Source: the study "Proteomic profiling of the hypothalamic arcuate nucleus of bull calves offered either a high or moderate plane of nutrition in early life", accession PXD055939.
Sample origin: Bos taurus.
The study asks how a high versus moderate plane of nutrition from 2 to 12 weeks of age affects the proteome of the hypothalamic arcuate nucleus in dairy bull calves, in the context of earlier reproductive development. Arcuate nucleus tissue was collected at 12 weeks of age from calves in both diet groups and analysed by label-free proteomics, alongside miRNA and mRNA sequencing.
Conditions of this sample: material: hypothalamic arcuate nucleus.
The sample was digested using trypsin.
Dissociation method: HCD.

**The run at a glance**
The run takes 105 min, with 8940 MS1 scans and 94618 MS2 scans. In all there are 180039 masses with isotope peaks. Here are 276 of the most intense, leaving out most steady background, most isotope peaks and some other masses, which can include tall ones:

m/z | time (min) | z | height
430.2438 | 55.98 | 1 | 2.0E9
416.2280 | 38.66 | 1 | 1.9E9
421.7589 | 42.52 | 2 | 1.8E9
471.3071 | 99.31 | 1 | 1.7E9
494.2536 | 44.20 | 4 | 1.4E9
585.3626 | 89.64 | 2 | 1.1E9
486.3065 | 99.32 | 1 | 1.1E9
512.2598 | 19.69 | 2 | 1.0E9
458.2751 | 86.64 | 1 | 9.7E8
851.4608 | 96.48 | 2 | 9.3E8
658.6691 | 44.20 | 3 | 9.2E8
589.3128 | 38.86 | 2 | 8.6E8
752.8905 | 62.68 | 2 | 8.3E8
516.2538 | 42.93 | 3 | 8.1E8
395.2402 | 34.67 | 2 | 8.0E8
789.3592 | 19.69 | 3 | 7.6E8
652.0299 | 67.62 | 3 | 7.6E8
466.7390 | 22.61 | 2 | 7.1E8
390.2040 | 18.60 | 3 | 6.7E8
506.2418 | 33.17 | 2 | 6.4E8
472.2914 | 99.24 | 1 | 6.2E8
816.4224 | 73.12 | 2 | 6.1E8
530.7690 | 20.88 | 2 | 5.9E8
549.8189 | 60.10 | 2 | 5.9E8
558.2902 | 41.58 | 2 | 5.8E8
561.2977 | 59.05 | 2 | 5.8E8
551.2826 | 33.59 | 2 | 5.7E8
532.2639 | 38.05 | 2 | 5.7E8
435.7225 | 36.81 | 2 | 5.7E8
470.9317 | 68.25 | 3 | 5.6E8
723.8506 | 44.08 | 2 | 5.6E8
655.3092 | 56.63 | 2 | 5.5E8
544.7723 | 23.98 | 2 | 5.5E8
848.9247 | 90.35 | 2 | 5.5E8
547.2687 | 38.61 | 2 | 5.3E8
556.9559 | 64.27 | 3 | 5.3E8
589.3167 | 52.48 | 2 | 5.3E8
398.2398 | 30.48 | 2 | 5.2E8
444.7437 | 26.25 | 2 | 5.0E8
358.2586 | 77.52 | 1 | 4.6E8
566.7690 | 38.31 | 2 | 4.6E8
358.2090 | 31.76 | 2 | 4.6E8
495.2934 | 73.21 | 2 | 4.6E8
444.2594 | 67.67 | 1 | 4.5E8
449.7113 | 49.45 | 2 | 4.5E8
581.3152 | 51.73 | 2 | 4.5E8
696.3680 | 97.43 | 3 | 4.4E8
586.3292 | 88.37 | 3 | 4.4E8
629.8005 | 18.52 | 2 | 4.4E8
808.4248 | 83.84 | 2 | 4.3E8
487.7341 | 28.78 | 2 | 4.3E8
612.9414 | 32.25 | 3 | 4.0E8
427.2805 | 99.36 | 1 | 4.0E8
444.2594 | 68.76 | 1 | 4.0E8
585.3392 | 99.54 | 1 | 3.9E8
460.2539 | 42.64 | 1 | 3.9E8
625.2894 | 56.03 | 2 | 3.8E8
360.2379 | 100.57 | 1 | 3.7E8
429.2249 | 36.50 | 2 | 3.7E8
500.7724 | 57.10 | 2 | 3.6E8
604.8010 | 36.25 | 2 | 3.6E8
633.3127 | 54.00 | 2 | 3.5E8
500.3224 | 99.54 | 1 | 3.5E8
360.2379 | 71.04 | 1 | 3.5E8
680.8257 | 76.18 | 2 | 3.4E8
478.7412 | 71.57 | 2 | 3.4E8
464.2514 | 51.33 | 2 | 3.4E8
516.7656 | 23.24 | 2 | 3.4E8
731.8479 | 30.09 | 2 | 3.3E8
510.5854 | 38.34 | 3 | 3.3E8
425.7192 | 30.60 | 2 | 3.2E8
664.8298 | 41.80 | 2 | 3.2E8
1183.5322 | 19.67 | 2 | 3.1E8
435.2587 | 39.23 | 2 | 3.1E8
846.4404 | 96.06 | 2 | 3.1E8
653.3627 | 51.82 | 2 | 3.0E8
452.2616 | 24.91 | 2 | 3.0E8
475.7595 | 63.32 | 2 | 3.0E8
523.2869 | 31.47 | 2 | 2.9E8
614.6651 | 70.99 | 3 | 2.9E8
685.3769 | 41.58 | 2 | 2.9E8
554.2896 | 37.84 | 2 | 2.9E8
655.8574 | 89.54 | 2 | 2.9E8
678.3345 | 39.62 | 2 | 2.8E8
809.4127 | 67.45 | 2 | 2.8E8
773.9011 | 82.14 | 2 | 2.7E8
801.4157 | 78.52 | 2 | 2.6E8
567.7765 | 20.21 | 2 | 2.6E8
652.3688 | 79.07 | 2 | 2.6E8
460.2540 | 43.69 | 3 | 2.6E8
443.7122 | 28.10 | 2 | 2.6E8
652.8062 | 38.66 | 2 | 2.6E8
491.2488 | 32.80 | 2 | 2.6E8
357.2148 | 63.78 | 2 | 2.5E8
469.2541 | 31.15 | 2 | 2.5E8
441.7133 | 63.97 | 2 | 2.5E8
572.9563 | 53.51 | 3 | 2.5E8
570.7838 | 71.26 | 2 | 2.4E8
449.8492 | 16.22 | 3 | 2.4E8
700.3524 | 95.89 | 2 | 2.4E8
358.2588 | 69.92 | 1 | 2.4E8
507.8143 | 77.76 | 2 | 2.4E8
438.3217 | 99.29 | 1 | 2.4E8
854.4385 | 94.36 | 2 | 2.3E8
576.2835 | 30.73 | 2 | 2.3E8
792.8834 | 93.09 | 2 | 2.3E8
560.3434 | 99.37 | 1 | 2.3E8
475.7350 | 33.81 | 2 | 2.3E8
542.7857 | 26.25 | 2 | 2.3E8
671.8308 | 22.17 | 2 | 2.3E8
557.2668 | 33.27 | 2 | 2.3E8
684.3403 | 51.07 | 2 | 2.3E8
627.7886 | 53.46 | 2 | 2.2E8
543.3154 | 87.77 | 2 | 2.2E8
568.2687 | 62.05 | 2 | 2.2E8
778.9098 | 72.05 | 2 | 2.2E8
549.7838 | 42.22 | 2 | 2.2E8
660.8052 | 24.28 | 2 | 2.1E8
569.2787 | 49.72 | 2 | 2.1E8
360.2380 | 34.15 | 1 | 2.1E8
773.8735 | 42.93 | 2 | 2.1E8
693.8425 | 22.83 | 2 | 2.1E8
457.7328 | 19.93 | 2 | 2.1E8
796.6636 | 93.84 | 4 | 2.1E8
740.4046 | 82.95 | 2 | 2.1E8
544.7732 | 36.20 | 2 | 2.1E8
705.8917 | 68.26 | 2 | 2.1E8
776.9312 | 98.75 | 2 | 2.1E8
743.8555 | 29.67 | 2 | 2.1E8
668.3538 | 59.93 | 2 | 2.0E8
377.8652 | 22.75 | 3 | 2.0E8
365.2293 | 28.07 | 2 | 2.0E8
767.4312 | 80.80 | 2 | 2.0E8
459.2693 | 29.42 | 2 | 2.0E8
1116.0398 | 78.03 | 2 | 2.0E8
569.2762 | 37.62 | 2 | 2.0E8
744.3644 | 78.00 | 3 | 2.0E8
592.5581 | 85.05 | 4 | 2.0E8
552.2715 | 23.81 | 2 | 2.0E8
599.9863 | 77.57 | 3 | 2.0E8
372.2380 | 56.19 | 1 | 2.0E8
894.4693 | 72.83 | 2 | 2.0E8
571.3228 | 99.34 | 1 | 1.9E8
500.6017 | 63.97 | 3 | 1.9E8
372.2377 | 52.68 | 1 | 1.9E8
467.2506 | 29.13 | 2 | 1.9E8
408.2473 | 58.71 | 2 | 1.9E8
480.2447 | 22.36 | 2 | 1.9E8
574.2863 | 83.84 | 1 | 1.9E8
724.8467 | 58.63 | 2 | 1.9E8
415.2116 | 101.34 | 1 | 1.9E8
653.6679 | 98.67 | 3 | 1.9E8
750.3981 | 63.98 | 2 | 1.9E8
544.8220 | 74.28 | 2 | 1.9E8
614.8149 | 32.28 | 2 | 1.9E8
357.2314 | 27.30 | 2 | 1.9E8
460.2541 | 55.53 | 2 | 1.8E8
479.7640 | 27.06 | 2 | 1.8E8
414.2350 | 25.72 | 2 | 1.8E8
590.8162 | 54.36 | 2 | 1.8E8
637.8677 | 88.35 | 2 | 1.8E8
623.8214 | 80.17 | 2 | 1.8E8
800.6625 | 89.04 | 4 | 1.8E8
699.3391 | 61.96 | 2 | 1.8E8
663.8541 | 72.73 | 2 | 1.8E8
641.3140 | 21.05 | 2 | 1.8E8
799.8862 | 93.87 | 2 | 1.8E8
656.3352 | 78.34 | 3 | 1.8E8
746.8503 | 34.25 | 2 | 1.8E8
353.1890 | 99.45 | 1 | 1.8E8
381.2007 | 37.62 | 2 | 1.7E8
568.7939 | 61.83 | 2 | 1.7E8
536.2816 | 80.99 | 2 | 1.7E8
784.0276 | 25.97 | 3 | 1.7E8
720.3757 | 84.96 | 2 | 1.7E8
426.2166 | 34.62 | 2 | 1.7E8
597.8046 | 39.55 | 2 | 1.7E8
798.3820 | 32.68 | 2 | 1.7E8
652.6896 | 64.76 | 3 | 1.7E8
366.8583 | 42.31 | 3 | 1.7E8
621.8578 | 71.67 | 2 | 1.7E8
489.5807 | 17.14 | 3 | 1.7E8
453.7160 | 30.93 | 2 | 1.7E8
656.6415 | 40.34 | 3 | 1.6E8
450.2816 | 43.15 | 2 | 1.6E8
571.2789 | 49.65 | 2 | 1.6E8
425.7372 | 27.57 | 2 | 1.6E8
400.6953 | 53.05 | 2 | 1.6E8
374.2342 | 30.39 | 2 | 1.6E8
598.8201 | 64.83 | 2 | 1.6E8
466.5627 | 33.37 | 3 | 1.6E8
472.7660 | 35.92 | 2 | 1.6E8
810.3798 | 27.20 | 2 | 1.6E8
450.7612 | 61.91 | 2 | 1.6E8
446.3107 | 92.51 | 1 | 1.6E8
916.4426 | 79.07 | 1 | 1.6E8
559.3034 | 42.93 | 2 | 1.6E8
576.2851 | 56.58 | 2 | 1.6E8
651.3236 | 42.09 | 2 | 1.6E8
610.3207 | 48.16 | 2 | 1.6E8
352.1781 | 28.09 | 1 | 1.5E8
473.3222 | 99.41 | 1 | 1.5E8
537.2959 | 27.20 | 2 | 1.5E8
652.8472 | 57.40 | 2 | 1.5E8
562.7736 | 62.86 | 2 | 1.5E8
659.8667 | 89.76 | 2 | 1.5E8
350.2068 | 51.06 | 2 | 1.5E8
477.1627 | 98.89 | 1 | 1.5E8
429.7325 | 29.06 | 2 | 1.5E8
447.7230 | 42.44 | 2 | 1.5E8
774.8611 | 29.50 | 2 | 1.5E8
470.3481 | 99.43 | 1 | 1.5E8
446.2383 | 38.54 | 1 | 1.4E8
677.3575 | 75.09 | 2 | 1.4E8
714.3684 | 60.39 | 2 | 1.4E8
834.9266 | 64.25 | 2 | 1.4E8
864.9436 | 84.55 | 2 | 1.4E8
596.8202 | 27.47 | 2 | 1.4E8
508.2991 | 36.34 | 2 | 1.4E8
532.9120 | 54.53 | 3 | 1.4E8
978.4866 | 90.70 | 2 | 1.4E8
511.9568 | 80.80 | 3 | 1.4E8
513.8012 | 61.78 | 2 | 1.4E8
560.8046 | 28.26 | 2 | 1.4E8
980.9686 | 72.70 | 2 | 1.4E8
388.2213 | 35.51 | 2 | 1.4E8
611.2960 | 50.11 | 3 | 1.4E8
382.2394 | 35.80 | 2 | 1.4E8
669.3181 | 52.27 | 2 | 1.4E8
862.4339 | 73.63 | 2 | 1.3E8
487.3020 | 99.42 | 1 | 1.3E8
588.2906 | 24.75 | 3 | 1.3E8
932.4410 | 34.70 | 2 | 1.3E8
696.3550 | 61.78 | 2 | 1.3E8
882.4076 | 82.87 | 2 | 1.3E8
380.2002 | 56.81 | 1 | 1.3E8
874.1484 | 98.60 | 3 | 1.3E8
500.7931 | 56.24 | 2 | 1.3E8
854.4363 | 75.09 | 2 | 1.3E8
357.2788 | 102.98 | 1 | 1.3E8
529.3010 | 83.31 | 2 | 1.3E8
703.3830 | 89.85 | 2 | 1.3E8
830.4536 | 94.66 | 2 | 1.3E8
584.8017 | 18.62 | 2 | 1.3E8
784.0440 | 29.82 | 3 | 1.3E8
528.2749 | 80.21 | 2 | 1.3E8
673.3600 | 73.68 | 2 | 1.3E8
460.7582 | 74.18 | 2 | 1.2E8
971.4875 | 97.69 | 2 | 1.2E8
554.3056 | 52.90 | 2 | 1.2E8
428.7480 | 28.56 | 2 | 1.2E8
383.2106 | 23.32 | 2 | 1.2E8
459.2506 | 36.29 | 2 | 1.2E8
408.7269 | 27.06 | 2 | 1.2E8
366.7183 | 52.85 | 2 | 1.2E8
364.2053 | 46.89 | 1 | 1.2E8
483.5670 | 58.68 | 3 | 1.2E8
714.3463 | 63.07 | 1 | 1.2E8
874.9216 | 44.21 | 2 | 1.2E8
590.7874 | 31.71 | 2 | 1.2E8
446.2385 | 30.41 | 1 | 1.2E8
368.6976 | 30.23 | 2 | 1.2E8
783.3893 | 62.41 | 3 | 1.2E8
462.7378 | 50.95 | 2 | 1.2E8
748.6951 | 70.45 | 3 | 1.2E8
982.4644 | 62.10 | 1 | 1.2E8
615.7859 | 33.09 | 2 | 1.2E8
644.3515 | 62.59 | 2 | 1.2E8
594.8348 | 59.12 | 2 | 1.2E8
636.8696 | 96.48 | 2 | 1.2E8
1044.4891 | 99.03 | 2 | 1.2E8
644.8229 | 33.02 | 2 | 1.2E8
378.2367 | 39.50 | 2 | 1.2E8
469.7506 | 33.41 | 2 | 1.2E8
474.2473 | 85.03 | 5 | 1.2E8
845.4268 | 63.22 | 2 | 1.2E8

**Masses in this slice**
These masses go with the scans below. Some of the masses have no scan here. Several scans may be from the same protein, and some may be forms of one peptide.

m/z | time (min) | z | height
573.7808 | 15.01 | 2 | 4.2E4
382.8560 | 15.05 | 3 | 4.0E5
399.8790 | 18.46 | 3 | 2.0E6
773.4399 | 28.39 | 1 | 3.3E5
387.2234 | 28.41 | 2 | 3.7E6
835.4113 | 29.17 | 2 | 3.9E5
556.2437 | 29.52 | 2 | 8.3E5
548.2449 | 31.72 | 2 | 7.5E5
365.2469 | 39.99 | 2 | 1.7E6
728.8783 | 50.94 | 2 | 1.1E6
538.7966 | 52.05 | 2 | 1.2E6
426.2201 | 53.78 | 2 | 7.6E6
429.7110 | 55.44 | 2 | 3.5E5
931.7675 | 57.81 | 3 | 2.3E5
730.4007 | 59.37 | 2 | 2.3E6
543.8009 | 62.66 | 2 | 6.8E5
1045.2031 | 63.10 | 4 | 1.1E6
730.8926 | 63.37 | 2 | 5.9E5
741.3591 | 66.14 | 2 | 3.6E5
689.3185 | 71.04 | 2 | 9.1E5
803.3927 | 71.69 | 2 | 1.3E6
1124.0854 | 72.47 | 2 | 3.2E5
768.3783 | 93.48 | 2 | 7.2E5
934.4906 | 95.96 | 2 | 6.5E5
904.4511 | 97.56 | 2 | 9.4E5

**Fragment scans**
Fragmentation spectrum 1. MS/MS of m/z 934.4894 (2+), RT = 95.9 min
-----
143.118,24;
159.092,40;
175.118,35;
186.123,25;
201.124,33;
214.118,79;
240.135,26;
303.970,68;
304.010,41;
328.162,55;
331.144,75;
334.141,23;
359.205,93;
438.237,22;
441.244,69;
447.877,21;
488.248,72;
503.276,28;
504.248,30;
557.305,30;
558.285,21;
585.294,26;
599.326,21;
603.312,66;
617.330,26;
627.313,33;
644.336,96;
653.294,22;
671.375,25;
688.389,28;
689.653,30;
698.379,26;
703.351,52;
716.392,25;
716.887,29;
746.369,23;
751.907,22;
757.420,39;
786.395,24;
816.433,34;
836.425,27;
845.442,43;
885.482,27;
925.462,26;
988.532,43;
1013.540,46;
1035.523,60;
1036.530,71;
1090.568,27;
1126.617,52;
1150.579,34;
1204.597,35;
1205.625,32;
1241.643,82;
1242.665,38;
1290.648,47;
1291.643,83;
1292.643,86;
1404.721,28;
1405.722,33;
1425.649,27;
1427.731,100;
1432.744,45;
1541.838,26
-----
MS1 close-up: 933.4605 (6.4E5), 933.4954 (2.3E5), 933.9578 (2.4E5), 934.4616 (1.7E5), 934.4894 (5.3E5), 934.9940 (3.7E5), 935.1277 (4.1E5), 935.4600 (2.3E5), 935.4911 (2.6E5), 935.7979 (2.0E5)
Labelled peaks: 175.118 = y1 +R | 359.205 = y3 +PS | 488.248 = y4 +E | 644.336 = y6 +GV | 757.420 = y7 +L | 885.482 = y8 +Q | 1013.540 = y9 +Q | 1126.617 = y10 +L | 1241.643 = y11 +D | 1427.731 = y12 +W | 214.118 = b2 +NV | 328.162 = b3 +N | 441.244 = b4 +L | 186.123 = a2 | 159.092 = imm. W
Match: NVNLWDLQQLGVEPSR
Match confidence: very high
Also possible: -
From: F-box/WD repeat-containing protein 9 (FBXW9, Q2T9T9)
Another precursor seems to contribute: AVC[Carbamidomethyl]MLSNTTAIAEAWAR [z=2] - 331.144 = b3 | 503.276 = y4 | 703.351 = y6 | 816.433 = y7 | 1290.648 = y12

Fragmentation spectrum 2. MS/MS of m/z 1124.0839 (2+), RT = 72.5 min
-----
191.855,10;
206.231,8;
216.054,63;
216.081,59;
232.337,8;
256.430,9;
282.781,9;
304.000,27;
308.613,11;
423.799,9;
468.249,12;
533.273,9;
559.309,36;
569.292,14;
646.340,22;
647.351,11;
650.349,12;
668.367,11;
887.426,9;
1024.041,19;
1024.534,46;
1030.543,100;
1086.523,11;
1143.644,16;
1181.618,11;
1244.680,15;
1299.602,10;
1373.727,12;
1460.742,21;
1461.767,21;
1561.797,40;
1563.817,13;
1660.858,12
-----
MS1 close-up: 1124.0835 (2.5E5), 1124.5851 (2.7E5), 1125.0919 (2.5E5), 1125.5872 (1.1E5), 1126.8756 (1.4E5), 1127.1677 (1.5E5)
Labelled peaks: 559.309 = y5 | 646.340 = y6 +S | 1030.543 = y10 | 1143.644 = y11 +L | 1244.680 = y12 +T | 1373.727 = y13 +E | 1460.742 = y14 +S | 1561.797 = y15 +T | 1660.858 = y16 +V | 1024.041 = y20 2+ | 468.249 = b5-H2O | 569.292 = b6-H2O | 668.367 = b7-H2O | 1086.523 = b11-H2O | 1024.534 = y20 2+ 13C
Match: SLPSTTVTSETLPSSLSPSVEK
Match confidence: high
Also possible: -
From: Disks large homolog 1 (DLG1, A0A3Q1MWN1)

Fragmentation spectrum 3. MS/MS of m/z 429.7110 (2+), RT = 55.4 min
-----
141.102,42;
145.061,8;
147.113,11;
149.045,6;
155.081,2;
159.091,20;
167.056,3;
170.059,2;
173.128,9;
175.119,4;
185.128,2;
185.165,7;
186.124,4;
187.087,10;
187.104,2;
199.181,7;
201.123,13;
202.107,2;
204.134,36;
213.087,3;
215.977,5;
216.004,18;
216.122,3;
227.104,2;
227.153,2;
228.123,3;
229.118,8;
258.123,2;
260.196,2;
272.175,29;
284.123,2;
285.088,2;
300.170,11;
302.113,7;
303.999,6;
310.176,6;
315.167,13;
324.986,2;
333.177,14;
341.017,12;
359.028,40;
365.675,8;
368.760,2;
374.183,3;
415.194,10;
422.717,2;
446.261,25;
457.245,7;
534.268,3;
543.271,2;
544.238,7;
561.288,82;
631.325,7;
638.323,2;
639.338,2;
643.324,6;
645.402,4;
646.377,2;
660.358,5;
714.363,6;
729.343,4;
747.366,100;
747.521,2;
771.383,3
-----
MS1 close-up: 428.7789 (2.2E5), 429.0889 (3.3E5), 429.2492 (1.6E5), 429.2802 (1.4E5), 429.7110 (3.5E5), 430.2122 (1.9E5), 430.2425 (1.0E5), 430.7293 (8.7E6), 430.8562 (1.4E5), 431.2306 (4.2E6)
Labelled peaks: 147.113 = y1 +K | 310.176 = y2 +Y | 457.245 = y3 +F | 643.324 = y4 +W | 714.363 = y5 +A | 771.383 = y6 +G | 145.061 = b2 +SG | 159.091 = imm. W
Match: SGAWFYK
Match confidence: high
Also possible: -
From: Rab effector Noc2 (RPH3AL, Q58D79)

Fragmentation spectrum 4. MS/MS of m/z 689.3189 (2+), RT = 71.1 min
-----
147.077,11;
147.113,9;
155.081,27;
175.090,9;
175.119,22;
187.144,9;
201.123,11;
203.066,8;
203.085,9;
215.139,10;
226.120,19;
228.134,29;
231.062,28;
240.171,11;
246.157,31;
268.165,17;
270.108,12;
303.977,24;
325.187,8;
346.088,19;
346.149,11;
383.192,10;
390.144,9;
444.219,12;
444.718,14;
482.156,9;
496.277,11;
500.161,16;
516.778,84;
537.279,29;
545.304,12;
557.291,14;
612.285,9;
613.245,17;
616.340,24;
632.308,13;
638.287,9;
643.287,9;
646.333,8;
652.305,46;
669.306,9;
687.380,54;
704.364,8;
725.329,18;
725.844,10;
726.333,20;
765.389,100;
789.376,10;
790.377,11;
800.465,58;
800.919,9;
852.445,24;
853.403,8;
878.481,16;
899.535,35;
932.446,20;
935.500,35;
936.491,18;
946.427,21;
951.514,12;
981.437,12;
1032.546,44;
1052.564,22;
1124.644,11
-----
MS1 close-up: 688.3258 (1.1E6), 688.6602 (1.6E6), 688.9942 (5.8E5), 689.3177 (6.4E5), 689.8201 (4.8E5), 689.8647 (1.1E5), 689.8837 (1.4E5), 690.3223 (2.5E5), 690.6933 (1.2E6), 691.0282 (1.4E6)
Labelled peaks: 175.119 = y1 +R | 537.279 = y4 +QFS | 652.305 = y5 +D | 765.389 = y6 +L | 878.481 = y7 +I | 935.500 = y8 +G | 1032.546 = y9 +P | 516.778 = y9 2+ | 231.062 = b2 +DD | 346.088 = b3 +D | 500.161 = b5 +PG | 613.245 = b6 +I | 726.333 = b7 +L | 482.156 = b5-H2O | 203.066 = a2 | 268.165 = int(PGI) | 270.108 = int(DPG) | 383.192 = int(DPGI) | 496.277 = int(PGILD)
Match: DDDPGILDQFSR
Match confidence: very high
Also possible: -
From: Paralemmin 2 (PALM2, F1N1T3)

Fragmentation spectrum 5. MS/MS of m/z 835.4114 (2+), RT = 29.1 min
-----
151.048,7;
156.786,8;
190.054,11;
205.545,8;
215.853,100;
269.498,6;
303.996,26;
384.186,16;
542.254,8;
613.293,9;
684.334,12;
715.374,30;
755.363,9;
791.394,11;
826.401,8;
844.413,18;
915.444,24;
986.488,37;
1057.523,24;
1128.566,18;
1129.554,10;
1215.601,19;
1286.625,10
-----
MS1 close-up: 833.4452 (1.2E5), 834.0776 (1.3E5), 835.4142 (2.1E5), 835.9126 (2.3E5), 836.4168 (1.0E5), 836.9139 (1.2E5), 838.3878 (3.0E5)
Labelled peaks: 715.374 = y7 | 844.413 = y8 +E | 915.444 = y9 +A | 986.488 = y10 +A | 1057.523 = y11 +A | 1128.566 = y12 +A | 1215.601 = y13 +S | 1286.625 = y14 +A | 384.186 = b5 | 542.254 = b7 +AS | 613.293 = b8 +A | 684.334 = b9 +A | 755.363 = b10 +A | 826.401 = b11 +A
Match: APASGASAAAAEPAGSVER
Match confidence: high
Also possible: -
From: E3 ubiquitin-protein ligase RNF213 (LOC509283, A0A3Q1LV49)

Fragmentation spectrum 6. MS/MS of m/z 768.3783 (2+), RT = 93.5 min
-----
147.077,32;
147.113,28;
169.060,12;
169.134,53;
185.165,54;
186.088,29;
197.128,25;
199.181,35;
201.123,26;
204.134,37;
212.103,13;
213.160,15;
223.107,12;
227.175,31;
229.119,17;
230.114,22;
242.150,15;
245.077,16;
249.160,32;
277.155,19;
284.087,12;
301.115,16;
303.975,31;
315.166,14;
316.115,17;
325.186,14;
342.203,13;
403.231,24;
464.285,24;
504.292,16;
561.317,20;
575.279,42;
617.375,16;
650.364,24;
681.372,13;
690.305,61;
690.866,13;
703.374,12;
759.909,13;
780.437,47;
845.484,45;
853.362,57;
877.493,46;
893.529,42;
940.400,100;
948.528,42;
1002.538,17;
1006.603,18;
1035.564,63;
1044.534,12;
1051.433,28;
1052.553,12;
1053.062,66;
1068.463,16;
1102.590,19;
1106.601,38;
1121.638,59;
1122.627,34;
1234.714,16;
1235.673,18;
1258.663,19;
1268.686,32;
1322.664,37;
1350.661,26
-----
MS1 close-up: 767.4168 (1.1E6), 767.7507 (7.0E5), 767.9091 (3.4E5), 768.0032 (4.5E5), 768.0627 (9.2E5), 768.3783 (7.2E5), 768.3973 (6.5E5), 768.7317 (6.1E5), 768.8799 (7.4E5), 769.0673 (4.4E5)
Labelled peaks: 147.113 = y1 +K | 464.285 = y4 +GFI | 650.364 = y5 +W | 877.493 = y8 +GGL | 948.528 = y9 +A | 1035.564 = y10 +S | 1106.601 = y11 +A | 1350.661 = y13 +DE | 186.088 = b2 +GQ | 301.115 = b3 +D | 169.060 = b2-NH3 | 284.087 = b3-NH3
Match: GQDEASAGGLWGFIK
Match confidence: very high
Also possible: -
From: Protein PRRC1 (PRRC1, E1BLF0)

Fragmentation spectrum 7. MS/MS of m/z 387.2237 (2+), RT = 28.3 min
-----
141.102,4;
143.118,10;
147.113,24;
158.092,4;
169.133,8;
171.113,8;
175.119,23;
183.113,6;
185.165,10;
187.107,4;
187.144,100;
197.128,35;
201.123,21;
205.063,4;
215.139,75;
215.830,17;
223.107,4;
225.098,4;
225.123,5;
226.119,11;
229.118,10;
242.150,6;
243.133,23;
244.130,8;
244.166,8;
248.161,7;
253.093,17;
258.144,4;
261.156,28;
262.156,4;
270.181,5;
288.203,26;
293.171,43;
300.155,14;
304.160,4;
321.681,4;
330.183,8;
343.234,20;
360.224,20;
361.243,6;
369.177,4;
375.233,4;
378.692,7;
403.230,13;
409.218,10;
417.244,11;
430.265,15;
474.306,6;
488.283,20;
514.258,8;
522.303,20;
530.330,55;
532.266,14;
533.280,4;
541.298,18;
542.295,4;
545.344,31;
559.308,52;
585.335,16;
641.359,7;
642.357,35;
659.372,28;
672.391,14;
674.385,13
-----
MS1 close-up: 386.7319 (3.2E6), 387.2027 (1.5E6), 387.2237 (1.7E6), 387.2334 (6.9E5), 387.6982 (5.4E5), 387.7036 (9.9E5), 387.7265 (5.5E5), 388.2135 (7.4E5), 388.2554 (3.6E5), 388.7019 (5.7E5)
Labelled peaks: 147.113 = y1 +K | 343.234 = y3 +PV | 430.265 = y4 +S | 559.308 = y5 +E | 672.391 = y6 +L | 215.139 = b2 +TL | 541.298 = y5-H2O | 197.128 = b2-H2O | 187.144 = a2
Match: TLESPVK
Match confidence: very high
Also possible: -
From: NIF3-like protein 1 (NIF3L1, Q05B89)
Another precursor seems to contribute: LEGIVNK [z=2] - 243.133 = b2 | 261.156 = y2 | 300.155 = b3 | 360.224 = y3 | 530.330 = y5 | 659.372 = y6

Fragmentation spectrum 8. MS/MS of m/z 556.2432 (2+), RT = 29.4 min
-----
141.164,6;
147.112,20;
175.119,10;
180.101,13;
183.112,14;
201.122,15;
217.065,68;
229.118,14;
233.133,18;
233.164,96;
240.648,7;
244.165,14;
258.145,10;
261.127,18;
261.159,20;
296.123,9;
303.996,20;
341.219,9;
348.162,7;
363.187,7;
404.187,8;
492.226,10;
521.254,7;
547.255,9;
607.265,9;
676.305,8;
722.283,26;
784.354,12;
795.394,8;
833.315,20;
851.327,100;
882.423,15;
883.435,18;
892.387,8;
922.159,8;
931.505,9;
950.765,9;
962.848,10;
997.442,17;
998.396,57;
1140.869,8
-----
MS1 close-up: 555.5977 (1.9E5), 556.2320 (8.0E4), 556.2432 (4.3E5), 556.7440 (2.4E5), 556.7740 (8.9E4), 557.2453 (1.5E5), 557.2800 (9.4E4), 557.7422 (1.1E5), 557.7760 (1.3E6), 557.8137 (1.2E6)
Labelled peaks: 147.112 = y1 +K | 363.187 = y3 +SE | 492.226 = y4 +E | 607.265 = y5 +D | 722.283 = y6 +D | 851.327 = y7 +E | 998.396 = y8 +F | 261.159 = b2 +LF | 258.145 = y2-H2O | 833.315 = y7-H2O | 233.164 = a2
Match: LFEDDESEK
Match confidence: very high
Also possible: -
From: Paralemmin 2 (PALM2, F1N1T3)

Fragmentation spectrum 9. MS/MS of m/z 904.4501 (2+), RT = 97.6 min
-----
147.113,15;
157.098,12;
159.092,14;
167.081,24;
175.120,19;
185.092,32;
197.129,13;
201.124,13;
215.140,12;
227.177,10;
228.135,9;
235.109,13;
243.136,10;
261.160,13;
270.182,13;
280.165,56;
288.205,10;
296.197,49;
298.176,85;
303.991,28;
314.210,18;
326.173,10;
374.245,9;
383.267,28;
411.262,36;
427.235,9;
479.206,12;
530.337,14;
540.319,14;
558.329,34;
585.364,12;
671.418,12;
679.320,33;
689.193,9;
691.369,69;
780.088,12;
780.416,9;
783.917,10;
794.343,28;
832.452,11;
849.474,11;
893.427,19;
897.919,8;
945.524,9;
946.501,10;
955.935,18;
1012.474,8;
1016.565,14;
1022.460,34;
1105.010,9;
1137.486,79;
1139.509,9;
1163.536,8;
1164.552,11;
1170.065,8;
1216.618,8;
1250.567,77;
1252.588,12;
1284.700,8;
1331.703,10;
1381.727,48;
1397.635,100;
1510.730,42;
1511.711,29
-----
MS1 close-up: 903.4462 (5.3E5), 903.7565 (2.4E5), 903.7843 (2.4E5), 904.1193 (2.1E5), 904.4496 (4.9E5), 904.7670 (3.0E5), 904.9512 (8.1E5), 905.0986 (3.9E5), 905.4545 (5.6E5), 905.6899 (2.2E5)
Labelled peaks: 175.120 = y1 +R | 479.206 = y4 +C[Carbamidomethyl]GS | 679.320 = y6 +SL | 794.343 = y7 +D | 893.427 = y8 +V | 1022.460 = y9 +E | 1137.486 = y10 +D | 1250.567 = y11 +I | 1397.635 = y12 +F | 1510.730 = y13 +I | 185.092 = b2 +PS | 298.176 = b3 +I | 411.262 = b4 +I | 558.329 = b5 +F | 671.418 = b6 +I | 1216.618 = b11 | 167.081 = b2-H2O | 280.165 = b3-H2O | 540.319 = b5-H2O | 157.098 = a2 | 270.182 = a3 | 383.267 = a4 | 530.337 = a5 | 201.124 = int(SI) | 227.177 = int(II) | 261.160 = int(IF) | 296.197 = int(SII-H2O) | 314.210 = int(SII) | 374.245 = int(IIF)
Match: PSIIFIDEVDSLC[Carbamidomethyl]GSR
Match confidence: very high
Also possible: -
From: vesicle-fusing ATPase (VPS4A, G3X8E2)

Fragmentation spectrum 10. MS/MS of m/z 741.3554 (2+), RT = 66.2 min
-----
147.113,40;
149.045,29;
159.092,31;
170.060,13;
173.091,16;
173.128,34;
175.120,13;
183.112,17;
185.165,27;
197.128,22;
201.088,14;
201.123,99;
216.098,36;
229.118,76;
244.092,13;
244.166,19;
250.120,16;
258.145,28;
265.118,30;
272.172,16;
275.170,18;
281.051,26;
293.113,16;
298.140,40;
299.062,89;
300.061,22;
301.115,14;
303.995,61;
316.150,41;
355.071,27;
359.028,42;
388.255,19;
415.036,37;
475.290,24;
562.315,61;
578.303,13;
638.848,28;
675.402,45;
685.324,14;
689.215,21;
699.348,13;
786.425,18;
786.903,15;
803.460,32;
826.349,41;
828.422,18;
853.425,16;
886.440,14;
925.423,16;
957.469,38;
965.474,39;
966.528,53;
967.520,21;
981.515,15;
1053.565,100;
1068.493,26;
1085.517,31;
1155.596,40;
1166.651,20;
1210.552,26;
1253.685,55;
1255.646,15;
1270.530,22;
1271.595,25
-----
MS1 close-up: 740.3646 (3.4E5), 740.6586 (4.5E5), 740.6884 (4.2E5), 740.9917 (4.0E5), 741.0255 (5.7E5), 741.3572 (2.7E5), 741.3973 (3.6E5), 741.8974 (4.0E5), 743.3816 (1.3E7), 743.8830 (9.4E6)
Labelled peaks: no ion series assigned
Match: unknown
A peptide near this m/z would explain some peaks: VESLSYQLSSLQK [z=2] - 147.113 = y1 | 229.118 = b2 | 275.170 = y2 | 316.150 = b3 | 388.255 = y3 | 475.290 = y4 | 675.402 = y6 | 803.460 = y7 | 966.528 = y8

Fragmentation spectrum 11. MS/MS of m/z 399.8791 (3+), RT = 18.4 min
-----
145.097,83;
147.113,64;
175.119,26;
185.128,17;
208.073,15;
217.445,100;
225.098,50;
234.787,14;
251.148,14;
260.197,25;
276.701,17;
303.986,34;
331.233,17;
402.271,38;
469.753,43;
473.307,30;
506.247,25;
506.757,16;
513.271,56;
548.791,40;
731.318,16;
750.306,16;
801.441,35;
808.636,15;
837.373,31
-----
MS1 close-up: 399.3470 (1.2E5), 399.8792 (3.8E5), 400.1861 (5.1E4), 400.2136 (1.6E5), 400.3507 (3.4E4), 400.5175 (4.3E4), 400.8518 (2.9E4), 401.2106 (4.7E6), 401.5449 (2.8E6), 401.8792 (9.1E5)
Labelled peaks: 147.113 = y1 +K | 260.197 = y2 +L | 331.233 = y3 +A | 402.271 = y4 +A | 473.307 = y5 +A | 801.441 = y8 +EQA | 469.753 = y9 2+ +H | 513.271 = y10 2+ +S | 548.791 = y11 2+ +A | 145.097 = a2 | 185.128 = int(AL) | 225.098 = int(SH)
Match: TASHEQAAAALK
Match confidence: very high
Also possible: -
From: Disks large homolog 1 (DLG1, A0A3Q1MWN1)

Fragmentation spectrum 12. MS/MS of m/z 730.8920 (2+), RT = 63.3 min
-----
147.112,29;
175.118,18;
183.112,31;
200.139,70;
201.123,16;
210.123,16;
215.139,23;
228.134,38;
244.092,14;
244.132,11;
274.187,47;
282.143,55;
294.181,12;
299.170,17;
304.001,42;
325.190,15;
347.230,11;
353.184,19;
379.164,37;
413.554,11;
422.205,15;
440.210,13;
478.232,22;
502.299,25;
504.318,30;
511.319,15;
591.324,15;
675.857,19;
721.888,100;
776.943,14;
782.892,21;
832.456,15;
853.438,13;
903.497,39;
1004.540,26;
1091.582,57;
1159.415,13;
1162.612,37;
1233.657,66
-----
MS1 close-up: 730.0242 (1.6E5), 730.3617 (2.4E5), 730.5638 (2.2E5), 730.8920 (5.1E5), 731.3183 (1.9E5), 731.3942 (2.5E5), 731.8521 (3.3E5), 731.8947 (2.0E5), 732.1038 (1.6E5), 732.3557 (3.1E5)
Labelled peaks: no ion series assigned
Match: unknown

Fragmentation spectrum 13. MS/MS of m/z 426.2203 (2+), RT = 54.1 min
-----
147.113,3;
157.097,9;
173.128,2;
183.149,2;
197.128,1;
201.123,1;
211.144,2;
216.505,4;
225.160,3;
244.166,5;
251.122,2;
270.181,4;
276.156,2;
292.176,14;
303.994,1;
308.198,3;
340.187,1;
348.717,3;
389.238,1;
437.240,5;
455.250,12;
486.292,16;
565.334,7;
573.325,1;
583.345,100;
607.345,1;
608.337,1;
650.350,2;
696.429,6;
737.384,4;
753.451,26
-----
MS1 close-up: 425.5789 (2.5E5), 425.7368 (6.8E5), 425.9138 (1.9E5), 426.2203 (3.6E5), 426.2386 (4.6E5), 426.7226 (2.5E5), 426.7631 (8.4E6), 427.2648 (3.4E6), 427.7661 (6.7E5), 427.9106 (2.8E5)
Labelled peaks: 147.113 = y1 +K | 276.156 = y2 +E | 389.238 = y3 +L | 486.292 = y4 +P
Match: MAYPLEK
Match confidence: moderate
Also possible: -
From: Protein S100-A4 (S100A4, P35466), if the peptide is right

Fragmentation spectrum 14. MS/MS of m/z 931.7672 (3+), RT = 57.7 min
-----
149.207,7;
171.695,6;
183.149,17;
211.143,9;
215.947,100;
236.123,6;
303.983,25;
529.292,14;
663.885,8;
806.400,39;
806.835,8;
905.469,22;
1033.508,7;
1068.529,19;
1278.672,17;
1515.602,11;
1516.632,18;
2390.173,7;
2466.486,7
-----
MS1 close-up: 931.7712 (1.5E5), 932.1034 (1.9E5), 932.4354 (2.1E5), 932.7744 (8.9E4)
Labelled peaks: 529.292 = y5 | 806.400 = y8 +GGY | 905.469 = y9 +V | 1068.529 = y10 +Y | 1278.672 = y12 +PI | 1515.602 = b15 | 806.835 = b16 2+ +P
Match: AESPHTQSTSADTSDPIYVGGYPADVK
Match confidence: low
Also possible: -
From: Basement membrane-specific heparan sulfate proteoglycan core protein (LAMA1, F1MEG3), if the peptide is right

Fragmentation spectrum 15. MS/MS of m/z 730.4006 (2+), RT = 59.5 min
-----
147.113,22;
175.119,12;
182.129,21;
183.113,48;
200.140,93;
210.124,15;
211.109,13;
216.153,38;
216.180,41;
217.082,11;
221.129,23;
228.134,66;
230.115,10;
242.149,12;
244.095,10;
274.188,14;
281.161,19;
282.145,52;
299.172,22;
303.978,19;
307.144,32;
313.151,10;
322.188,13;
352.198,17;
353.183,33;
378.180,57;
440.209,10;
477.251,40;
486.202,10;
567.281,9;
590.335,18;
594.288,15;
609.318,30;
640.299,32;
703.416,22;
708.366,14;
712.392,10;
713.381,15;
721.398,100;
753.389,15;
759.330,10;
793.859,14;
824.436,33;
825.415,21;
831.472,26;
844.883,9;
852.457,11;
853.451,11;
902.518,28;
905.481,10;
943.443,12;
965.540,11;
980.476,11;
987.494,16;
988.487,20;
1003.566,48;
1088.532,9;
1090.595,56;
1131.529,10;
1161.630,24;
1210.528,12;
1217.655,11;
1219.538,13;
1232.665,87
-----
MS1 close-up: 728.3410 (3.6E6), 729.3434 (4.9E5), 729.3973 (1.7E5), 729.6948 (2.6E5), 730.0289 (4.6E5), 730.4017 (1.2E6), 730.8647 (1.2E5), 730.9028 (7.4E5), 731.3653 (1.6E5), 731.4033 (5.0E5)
Labelled peaks: 147.113 = y1 +K | 307.144 = y2 +C[Carbamidomethyl] | 378.180 = y3 +A | 477.251 = y4 +V | 590.335 = y5 +L | 703.416 = y6 +L | 831.472 = y7 +Q | 902.518 = y8 +A | 1003.566 = y9 +T | 1090.595 = y10 +S | 1161.630 = y11 +A | 1232.665 = y12 +A | 228.134 = b2 +QV | 299.172 = b3 +A | 210.124 = b2-H2O | 211.109 = b2-NH3 | 281.161 = b3-H2O | 282.145 = b3-NH3 | 352.198 = b4-H2O | 353.183 = b4-NH3 | 440.209 = b5-NH3 | 852.457 = b9-H2O | 853.451 = b9-NH3 | 965.540 = b10-H2O | 200.140 = a2 | 721.398 = p-H2O 2+ | 230.115 = int(AAS) | 242.149 = int(QL)
Match: QVAASTAQLLVAC[Carbamidomethyl]K
Match confidence: very high
Also possible: -
From: Talin 1 (TLN1, A0AAA9RW41)

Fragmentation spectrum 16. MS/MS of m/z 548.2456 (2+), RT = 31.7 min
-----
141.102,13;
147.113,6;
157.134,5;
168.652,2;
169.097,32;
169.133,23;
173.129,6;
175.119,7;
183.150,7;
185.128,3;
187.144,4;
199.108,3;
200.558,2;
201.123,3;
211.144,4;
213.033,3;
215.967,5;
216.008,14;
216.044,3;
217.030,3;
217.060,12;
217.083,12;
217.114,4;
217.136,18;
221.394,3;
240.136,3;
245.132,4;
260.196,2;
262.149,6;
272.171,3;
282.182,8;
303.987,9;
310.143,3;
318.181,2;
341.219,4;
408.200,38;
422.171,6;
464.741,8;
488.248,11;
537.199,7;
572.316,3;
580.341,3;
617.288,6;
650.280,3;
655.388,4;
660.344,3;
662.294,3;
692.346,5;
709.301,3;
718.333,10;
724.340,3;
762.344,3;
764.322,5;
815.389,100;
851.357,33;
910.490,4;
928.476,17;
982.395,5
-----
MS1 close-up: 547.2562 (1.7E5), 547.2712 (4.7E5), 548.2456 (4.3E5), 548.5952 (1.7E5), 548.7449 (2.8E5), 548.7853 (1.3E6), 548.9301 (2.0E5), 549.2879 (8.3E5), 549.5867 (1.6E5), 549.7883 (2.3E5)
Labelled peaks: 147.113 = y1 +K | 422.171 = y3 +C[Carbamidomethyl]N[Deamidated] | 537.199 = y4 +D | 650.280 = y5 +L | 764.322 = y6 +N | 851.357 = y7 +S | 982.395 = y8 +M | 245.132 = b2 +LM | 217.136 = a2
Match: LMSNLDC[Carbamidomethyl]N[Deamidated]K
Match confidence: very high
Also possible: -
From: Protein S100-A4 (S100A4, P35466)

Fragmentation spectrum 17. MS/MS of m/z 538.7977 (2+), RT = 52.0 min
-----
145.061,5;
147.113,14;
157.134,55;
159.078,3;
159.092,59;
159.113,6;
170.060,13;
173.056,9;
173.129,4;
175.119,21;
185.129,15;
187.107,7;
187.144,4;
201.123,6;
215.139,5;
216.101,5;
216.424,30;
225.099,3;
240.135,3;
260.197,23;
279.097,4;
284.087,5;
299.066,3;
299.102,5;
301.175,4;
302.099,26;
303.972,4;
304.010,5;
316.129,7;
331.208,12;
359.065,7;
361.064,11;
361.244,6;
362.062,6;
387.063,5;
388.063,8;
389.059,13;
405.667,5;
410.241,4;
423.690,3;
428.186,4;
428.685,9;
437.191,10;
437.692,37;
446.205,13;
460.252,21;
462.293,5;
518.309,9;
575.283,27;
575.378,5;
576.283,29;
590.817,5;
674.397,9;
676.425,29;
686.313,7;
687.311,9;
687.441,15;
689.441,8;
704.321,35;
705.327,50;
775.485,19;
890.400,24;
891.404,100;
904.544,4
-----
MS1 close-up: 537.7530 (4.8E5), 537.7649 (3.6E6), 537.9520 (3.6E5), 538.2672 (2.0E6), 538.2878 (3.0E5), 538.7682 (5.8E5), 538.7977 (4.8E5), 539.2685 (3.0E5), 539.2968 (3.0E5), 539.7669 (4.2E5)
Labelled peaks: 147.113 = y1 +K | 260.197 = y2 +L | 361.244 = y3 +T | 462.293 = y4 +T | 575.378 = y5 +L | 676.425 = y6 +T | 775.485 = y7 +V | 904.544 = y8 +E | 173.056 = b2 +DG | 302.099 = b3 +E | 284.087 = b3-H2O | 145.061 = a2
Match: DGEVTLTTLK
Match confidence: very high
Also possible: -
From: Paralemmin 2 (PALM2, F1N1T3)
Another precursor seems to contribute: ALWEDEGVR [z=2] - 175.119 = y1 | 185.129 = b2 | 331.208 = y3 | 460.252 = y4 | 575.283 = y5 | 704.321 = y6 | 890.400 = y7

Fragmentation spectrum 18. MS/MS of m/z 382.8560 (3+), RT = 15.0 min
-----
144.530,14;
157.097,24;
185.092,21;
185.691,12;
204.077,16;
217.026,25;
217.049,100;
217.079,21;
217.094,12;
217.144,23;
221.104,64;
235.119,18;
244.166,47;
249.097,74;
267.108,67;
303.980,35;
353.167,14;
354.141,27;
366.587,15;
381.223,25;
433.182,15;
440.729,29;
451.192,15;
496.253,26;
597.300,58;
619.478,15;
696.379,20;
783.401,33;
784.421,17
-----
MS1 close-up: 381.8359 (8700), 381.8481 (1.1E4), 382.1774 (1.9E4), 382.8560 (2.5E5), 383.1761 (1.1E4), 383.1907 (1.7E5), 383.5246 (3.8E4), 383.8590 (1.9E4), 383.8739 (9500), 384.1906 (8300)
Labelled peaks: 244.166 = y2 +PK | 381.223 = y3 +H | 496.253 = y4 +D | 597.300 = y5 +T | 783.401 = y7 +SV | 440.729 = y8 2+ +P | 267.108 = b2 +EH | 451.192 = b4 +PS | 249.097 = b2-H2O | 433.182 = b4-H2O | 217.094 = b4-H2O 2+ | 157.097 = int(PS-CO) | 185.092 = int(PS) | 235.119 = int(HP) | 354.141 = int(TDH)
Match: EHPSVTDHPK
Match confidence: very high
Also possible: -
From: Paralemmin 2 (PALM2, F1N1T3)

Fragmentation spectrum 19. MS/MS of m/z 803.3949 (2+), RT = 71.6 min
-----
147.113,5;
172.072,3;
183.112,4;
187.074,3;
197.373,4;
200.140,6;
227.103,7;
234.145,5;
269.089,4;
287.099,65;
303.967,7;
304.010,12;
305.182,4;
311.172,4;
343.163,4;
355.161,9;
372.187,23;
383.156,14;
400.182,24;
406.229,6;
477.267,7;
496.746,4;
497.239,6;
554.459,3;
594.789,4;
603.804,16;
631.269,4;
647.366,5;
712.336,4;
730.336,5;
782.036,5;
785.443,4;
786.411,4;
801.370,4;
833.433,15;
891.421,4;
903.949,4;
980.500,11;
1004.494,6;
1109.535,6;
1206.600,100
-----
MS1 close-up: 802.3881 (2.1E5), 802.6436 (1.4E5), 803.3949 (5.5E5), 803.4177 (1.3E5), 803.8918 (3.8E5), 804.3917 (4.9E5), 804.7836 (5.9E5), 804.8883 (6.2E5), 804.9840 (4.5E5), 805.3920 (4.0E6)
Labelled peaks: 147.113 = y1 +K | 234.145 = y2 +S | 305.182 = y3 +A | 406.229 = y4 +T | 477.267 = y5 +A | 647.366 = y7 +AV | 833.433 = y9 +GE | 980.500 = y10 +F | 1109.535 = y11 +E | 1206.600 = y12 +P | 603.804 = y12 2+ | 172.072 = b2 +NG | 287.099 = b3 +N[Deamidated] | 400.182 = b4 +L | 497.239 = b5 +P | 269.089 = b3-H2O | 383.156 = b4-NH3 | 372.187 = a4 | 227.103 = int(PE) | 631.269 = int(PEFGEA)
Match: NGN[Deamidated]LPEFGEAVATASK
Match confidence: low
Also possible: N[Deamidated]GNLPEFGEAVATASK (low)
From: Talin 1 (TLN1, A0AAA9RW41)

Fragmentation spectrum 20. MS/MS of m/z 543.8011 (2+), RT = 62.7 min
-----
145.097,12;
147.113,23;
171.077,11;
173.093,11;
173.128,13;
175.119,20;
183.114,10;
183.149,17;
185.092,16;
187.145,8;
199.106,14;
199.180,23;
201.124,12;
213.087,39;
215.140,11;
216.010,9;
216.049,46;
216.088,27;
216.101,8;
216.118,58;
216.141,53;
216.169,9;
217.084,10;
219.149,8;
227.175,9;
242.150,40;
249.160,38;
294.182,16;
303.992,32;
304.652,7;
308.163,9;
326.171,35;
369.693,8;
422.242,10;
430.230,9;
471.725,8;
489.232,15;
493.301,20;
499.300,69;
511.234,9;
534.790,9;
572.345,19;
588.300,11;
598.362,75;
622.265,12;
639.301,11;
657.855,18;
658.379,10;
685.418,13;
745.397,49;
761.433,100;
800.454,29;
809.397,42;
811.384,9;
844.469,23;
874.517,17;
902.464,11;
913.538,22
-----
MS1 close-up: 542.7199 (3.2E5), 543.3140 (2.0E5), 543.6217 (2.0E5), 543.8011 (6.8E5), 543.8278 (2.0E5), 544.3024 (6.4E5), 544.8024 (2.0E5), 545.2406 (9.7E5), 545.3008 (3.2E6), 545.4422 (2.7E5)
Labelled peaks: 175.119 = y1 +R | 499.300 = y5 | 598.362 = y6 +V | 761.433 = y7 +Y | 874.517 = y8 +I | 213.087 = b2 +DP | 326.171 = b3 +I | 489.232 = b4 +Y | 588.300 = b5 +V | 308.163 = b3-H2O | 185.092 = a2 | 534.790 = p-H2O 2+
Match: DPIYVGGLPR
Match confidence: very high
Also possible: -
From: Basement membrane-specific heparan sulfate proteoglycan core protein (LAMA1, F1MEG3)

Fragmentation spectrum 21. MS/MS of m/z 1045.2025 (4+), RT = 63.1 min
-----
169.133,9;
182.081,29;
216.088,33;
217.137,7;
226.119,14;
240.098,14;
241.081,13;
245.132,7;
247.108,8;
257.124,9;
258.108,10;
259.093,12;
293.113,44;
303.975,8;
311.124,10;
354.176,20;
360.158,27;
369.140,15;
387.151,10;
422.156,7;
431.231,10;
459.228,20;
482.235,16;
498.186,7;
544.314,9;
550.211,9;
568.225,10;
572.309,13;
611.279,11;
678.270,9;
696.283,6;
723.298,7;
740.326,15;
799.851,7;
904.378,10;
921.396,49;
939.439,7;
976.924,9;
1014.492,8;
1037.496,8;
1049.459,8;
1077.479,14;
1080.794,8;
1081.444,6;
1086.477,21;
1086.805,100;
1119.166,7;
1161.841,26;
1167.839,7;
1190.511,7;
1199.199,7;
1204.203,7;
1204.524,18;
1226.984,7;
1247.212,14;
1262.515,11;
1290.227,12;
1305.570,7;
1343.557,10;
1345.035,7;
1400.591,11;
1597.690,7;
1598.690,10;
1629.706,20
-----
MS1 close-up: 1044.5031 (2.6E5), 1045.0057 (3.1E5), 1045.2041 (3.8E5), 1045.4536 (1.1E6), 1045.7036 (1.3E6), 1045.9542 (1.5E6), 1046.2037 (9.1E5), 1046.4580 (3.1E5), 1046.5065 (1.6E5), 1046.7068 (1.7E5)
Labelled peaks: 182.081 = y1 +Y | 311.124 = y2 +E | 568.225 = y4 +QE | 696.283 = y5 +Q | 921.396 = y7 +PQ | 1049.459 = y8 +Q | 245.132 = b2 +LM | 360.158 = b3 +D | 459.228 = b4 +V | 572.309 = b5 +L | 1597.690 = b14 | 976.924 = b17 2+ +PEE | 1086.477 = b28 3+ | 1204.203 = b31 3+ +PQQ | 293.113 = y2-H2O | 422.156 = y3-H2O | 550.211 = y4-H2O | 678.270 = y5-H2O | 904.378 = y7-NH3 | 217.137 = a2 | 431.231 = a4 | 544.314 = a5 | 354.176 = int(QQP) | 369.140 = int(EEQ-H2O) | 387.151 = int(EEQ) | 482.235 = int(QQPQ) | 611.279 = int(PQQQE) | 740.326 = int(PQQQEE) | 1598.690 = b14 13C
Match: LMDVLYASDEHEGHPEEPEAEEQVHEQQPQQQEEY
Match confidence: high
Also possible: -
From: Microtubule-associated protein RP/EB family member 2 (MAPRE2, Q3SZP2)

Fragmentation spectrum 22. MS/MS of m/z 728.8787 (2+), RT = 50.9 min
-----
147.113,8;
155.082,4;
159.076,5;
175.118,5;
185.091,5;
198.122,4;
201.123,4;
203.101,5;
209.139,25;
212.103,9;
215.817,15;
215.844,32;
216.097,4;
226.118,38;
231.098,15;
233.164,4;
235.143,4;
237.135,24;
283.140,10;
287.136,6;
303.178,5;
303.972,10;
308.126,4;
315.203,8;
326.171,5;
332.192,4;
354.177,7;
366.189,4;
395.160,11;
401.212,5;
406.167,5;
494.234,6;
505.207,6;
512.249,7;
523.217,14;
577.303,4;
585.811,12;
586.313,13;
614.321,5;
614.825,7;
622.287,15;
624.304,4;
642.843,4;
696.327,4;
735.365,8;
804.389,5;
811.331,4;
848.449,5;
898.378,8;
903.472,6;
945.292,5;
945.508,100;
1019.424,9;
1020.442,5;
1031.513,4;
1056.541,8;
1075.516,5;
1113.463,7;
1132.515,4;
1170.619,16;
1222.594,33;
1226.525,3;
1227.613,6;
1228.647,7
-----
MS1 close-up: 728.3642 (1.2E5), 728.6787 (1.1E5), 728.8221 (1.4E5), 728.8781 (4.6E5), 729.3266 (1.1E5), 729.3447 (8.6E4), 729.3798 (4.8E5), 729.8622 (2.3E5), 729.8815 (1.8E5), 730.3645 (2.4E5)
Labelled peaks: 147.113 = y1 +K | 523.217 = y4 +Q[Deamidated]SC[Carbamidomethyl] | 622.287 = y5 +V | 735.365 = y6 +L | 848.449 = y7 +L | 945.508 = y8 +P | 1170.619 = y10 +PQ | 585.811 = y10 2+ | 614.321 = y11 2+ +G | 159.076 = b2 +AS | 287.136 = b4 +AG | 512.249 = b6 +PQ | 505.207 = y4-H2O | 1056.541 = y9-NH3 | 577.303 = y10-NH3 2+ | 212.103 = b3-H2O | 494.234 = b6-H2O | 216.097 = int(SAG) | 226.118 = int(AGP) | 283.140 = int(GPQ) | 354.177 = int(AGPQ) | 586.313 = y10 2+ 13C
Match: ASAGPQPLLVQ[Deamidated]SC[Carbamidomethyl]K
Match confidence: moderate
Also possible: -
From: Talin 1 (TLN1, A0AAA9RW41), if the peptide is right

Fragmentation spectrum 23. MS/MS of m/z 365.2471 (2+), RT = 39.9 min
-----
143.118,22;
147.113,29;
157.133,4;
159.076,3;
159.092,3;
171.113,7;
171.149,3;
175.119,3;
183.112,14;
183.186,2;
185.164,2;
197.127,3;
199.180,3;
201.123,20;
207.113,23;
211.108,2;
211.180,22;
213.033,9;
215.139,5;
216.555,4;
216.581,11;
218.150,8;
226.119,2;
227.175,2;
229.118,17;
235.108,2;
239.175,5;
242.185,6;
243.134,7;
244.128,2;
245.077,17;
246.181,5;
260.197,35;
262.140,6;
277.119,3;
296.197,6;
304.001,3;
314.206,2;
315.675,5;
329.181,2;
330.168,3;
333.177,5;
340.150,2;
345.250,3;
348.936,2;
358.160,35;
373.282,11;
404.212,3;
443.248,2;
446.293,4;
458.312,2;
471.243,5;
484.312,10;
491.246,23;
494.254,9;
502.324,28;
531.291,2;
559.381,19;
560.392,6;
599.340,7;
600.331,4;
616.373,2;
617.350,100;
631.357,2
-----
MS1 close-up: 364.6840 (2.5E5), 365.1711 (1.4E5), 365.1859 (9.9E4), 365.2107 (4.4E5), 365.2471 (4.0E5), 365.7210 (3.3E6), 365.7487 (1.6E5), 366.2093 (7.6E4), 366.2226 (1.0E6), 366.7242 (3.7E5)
Labelled peaks: 147.113 = y1 +K | 246.181 = y2 +V | 345.250 = y3 +V | 446.293 = y4 +T | 559.381 = y5 +L | 171.113 = b2 +AV | 484.312 = b5 +LTV | 215.139 = y4-NH3 2+ | 143.118 = a2
Match: AVLTVVK
Match confidence: moderate
Also possible: -
From: Paralemmin 2 (PALM2, F1N1T3), if the peptide is right

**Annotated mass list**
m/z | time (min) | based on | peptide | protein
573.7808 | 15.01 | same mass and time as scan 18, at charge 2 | EHPSVTDHPK | PALM2
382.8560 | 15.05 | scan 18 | EHPSVTDHPK | PALM2
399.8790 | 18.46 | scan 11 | TASHEQAAAALK | DLG1
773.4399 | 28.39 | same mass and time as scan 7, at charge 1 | TLESPVK | NIF3L1
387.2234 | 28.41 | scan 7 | TLESPVK | NIF3L1
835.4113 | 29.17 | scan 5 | APASGASAAAAEPAGSVER | E3 ubiquitin-protein ligase RNF213 (A0A3Q1LV49)
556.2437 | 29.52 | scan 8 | LFEDDESEK | PALM2
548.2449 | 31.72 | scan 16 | LMSNLDC[Carbamidomethyl]N[Deamidated]K | S100A4
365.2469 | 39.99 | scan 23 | AVLTVVK (uncertain) | PALM2, if the peptide is right
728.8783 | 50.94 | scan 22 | ASAGPQPLLVQ[Deamidated]SC[Carbamidomethyl]K (uncertain) | TLN1, if the peptide is right
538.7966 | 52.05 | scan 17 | DGEVTLTTLK | PALM2
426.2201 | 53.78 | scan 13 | MAYPLEK (uncertain) | S100A4, if the peptide is right
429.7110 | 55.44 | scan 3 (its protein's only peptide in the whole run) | SGAWFYK | RPH3AL (rests on one peptide)
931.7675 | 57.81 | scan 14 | AESPHTQSTSADTSDPIYVGGYPADVK (uncertain) | LAMA1, if the peptide is right
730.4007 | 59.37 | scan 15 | QVAASTAQLLVAC[Carbamidomethyl]K | TLN1
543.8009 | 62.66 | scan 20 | DPIYVGGLPR | LAMA1
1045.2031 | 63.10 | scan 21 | LMDVLYASDEHEGHPEEPEAEEQVHEQQPQQQEEY | MAPRE2
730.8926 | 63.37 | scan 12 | unknown | -
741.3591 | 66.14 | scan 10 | unknown | -
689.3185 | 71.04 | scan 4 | DDDPGILDQFSR | PALM2
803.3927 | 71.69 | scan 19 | NGN[Deamidated]LPEFGEAVATASK (site uncertain) | TLN1
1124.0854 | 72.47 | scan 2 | SLPSTTVTSETLPSSLSPSVEK | DLG1
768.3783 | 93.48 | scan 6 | GQDEASAGGLWGFIK | PRRC1
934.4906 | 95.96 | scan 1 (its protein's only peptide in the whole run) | NVNLWDLQQLGVEPSR | FBXW9 (rests on one peptide)
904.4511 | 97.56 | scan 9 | PSIIFIDEVDSLC[Carbamidomethyl]GSR | VPS4A

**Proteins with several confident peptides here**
- Scans 2 and 11: 2 peptides of Disks large homolog 1 (DLG1, A0A3Q1MWN1). These scans cover residues 86-107 and 522-533 of its 905 residues.
- Scans 4, 8, 17 and 18: 4 peptides of Paralemmin 2 (PALM2, F1N1T3). These scans cover residues 206-215, 234-242, 341-350 and 485-496 of its 912 residues. Scan 23 may belong here too.
- Scans 15 and 19: 2 peptides of Talin 1 (TLN1, A0AAA9RW41). These scans cover residues 1433-1448 and 2447-2460 of its 2558 residues. Scan 22 may belong here too.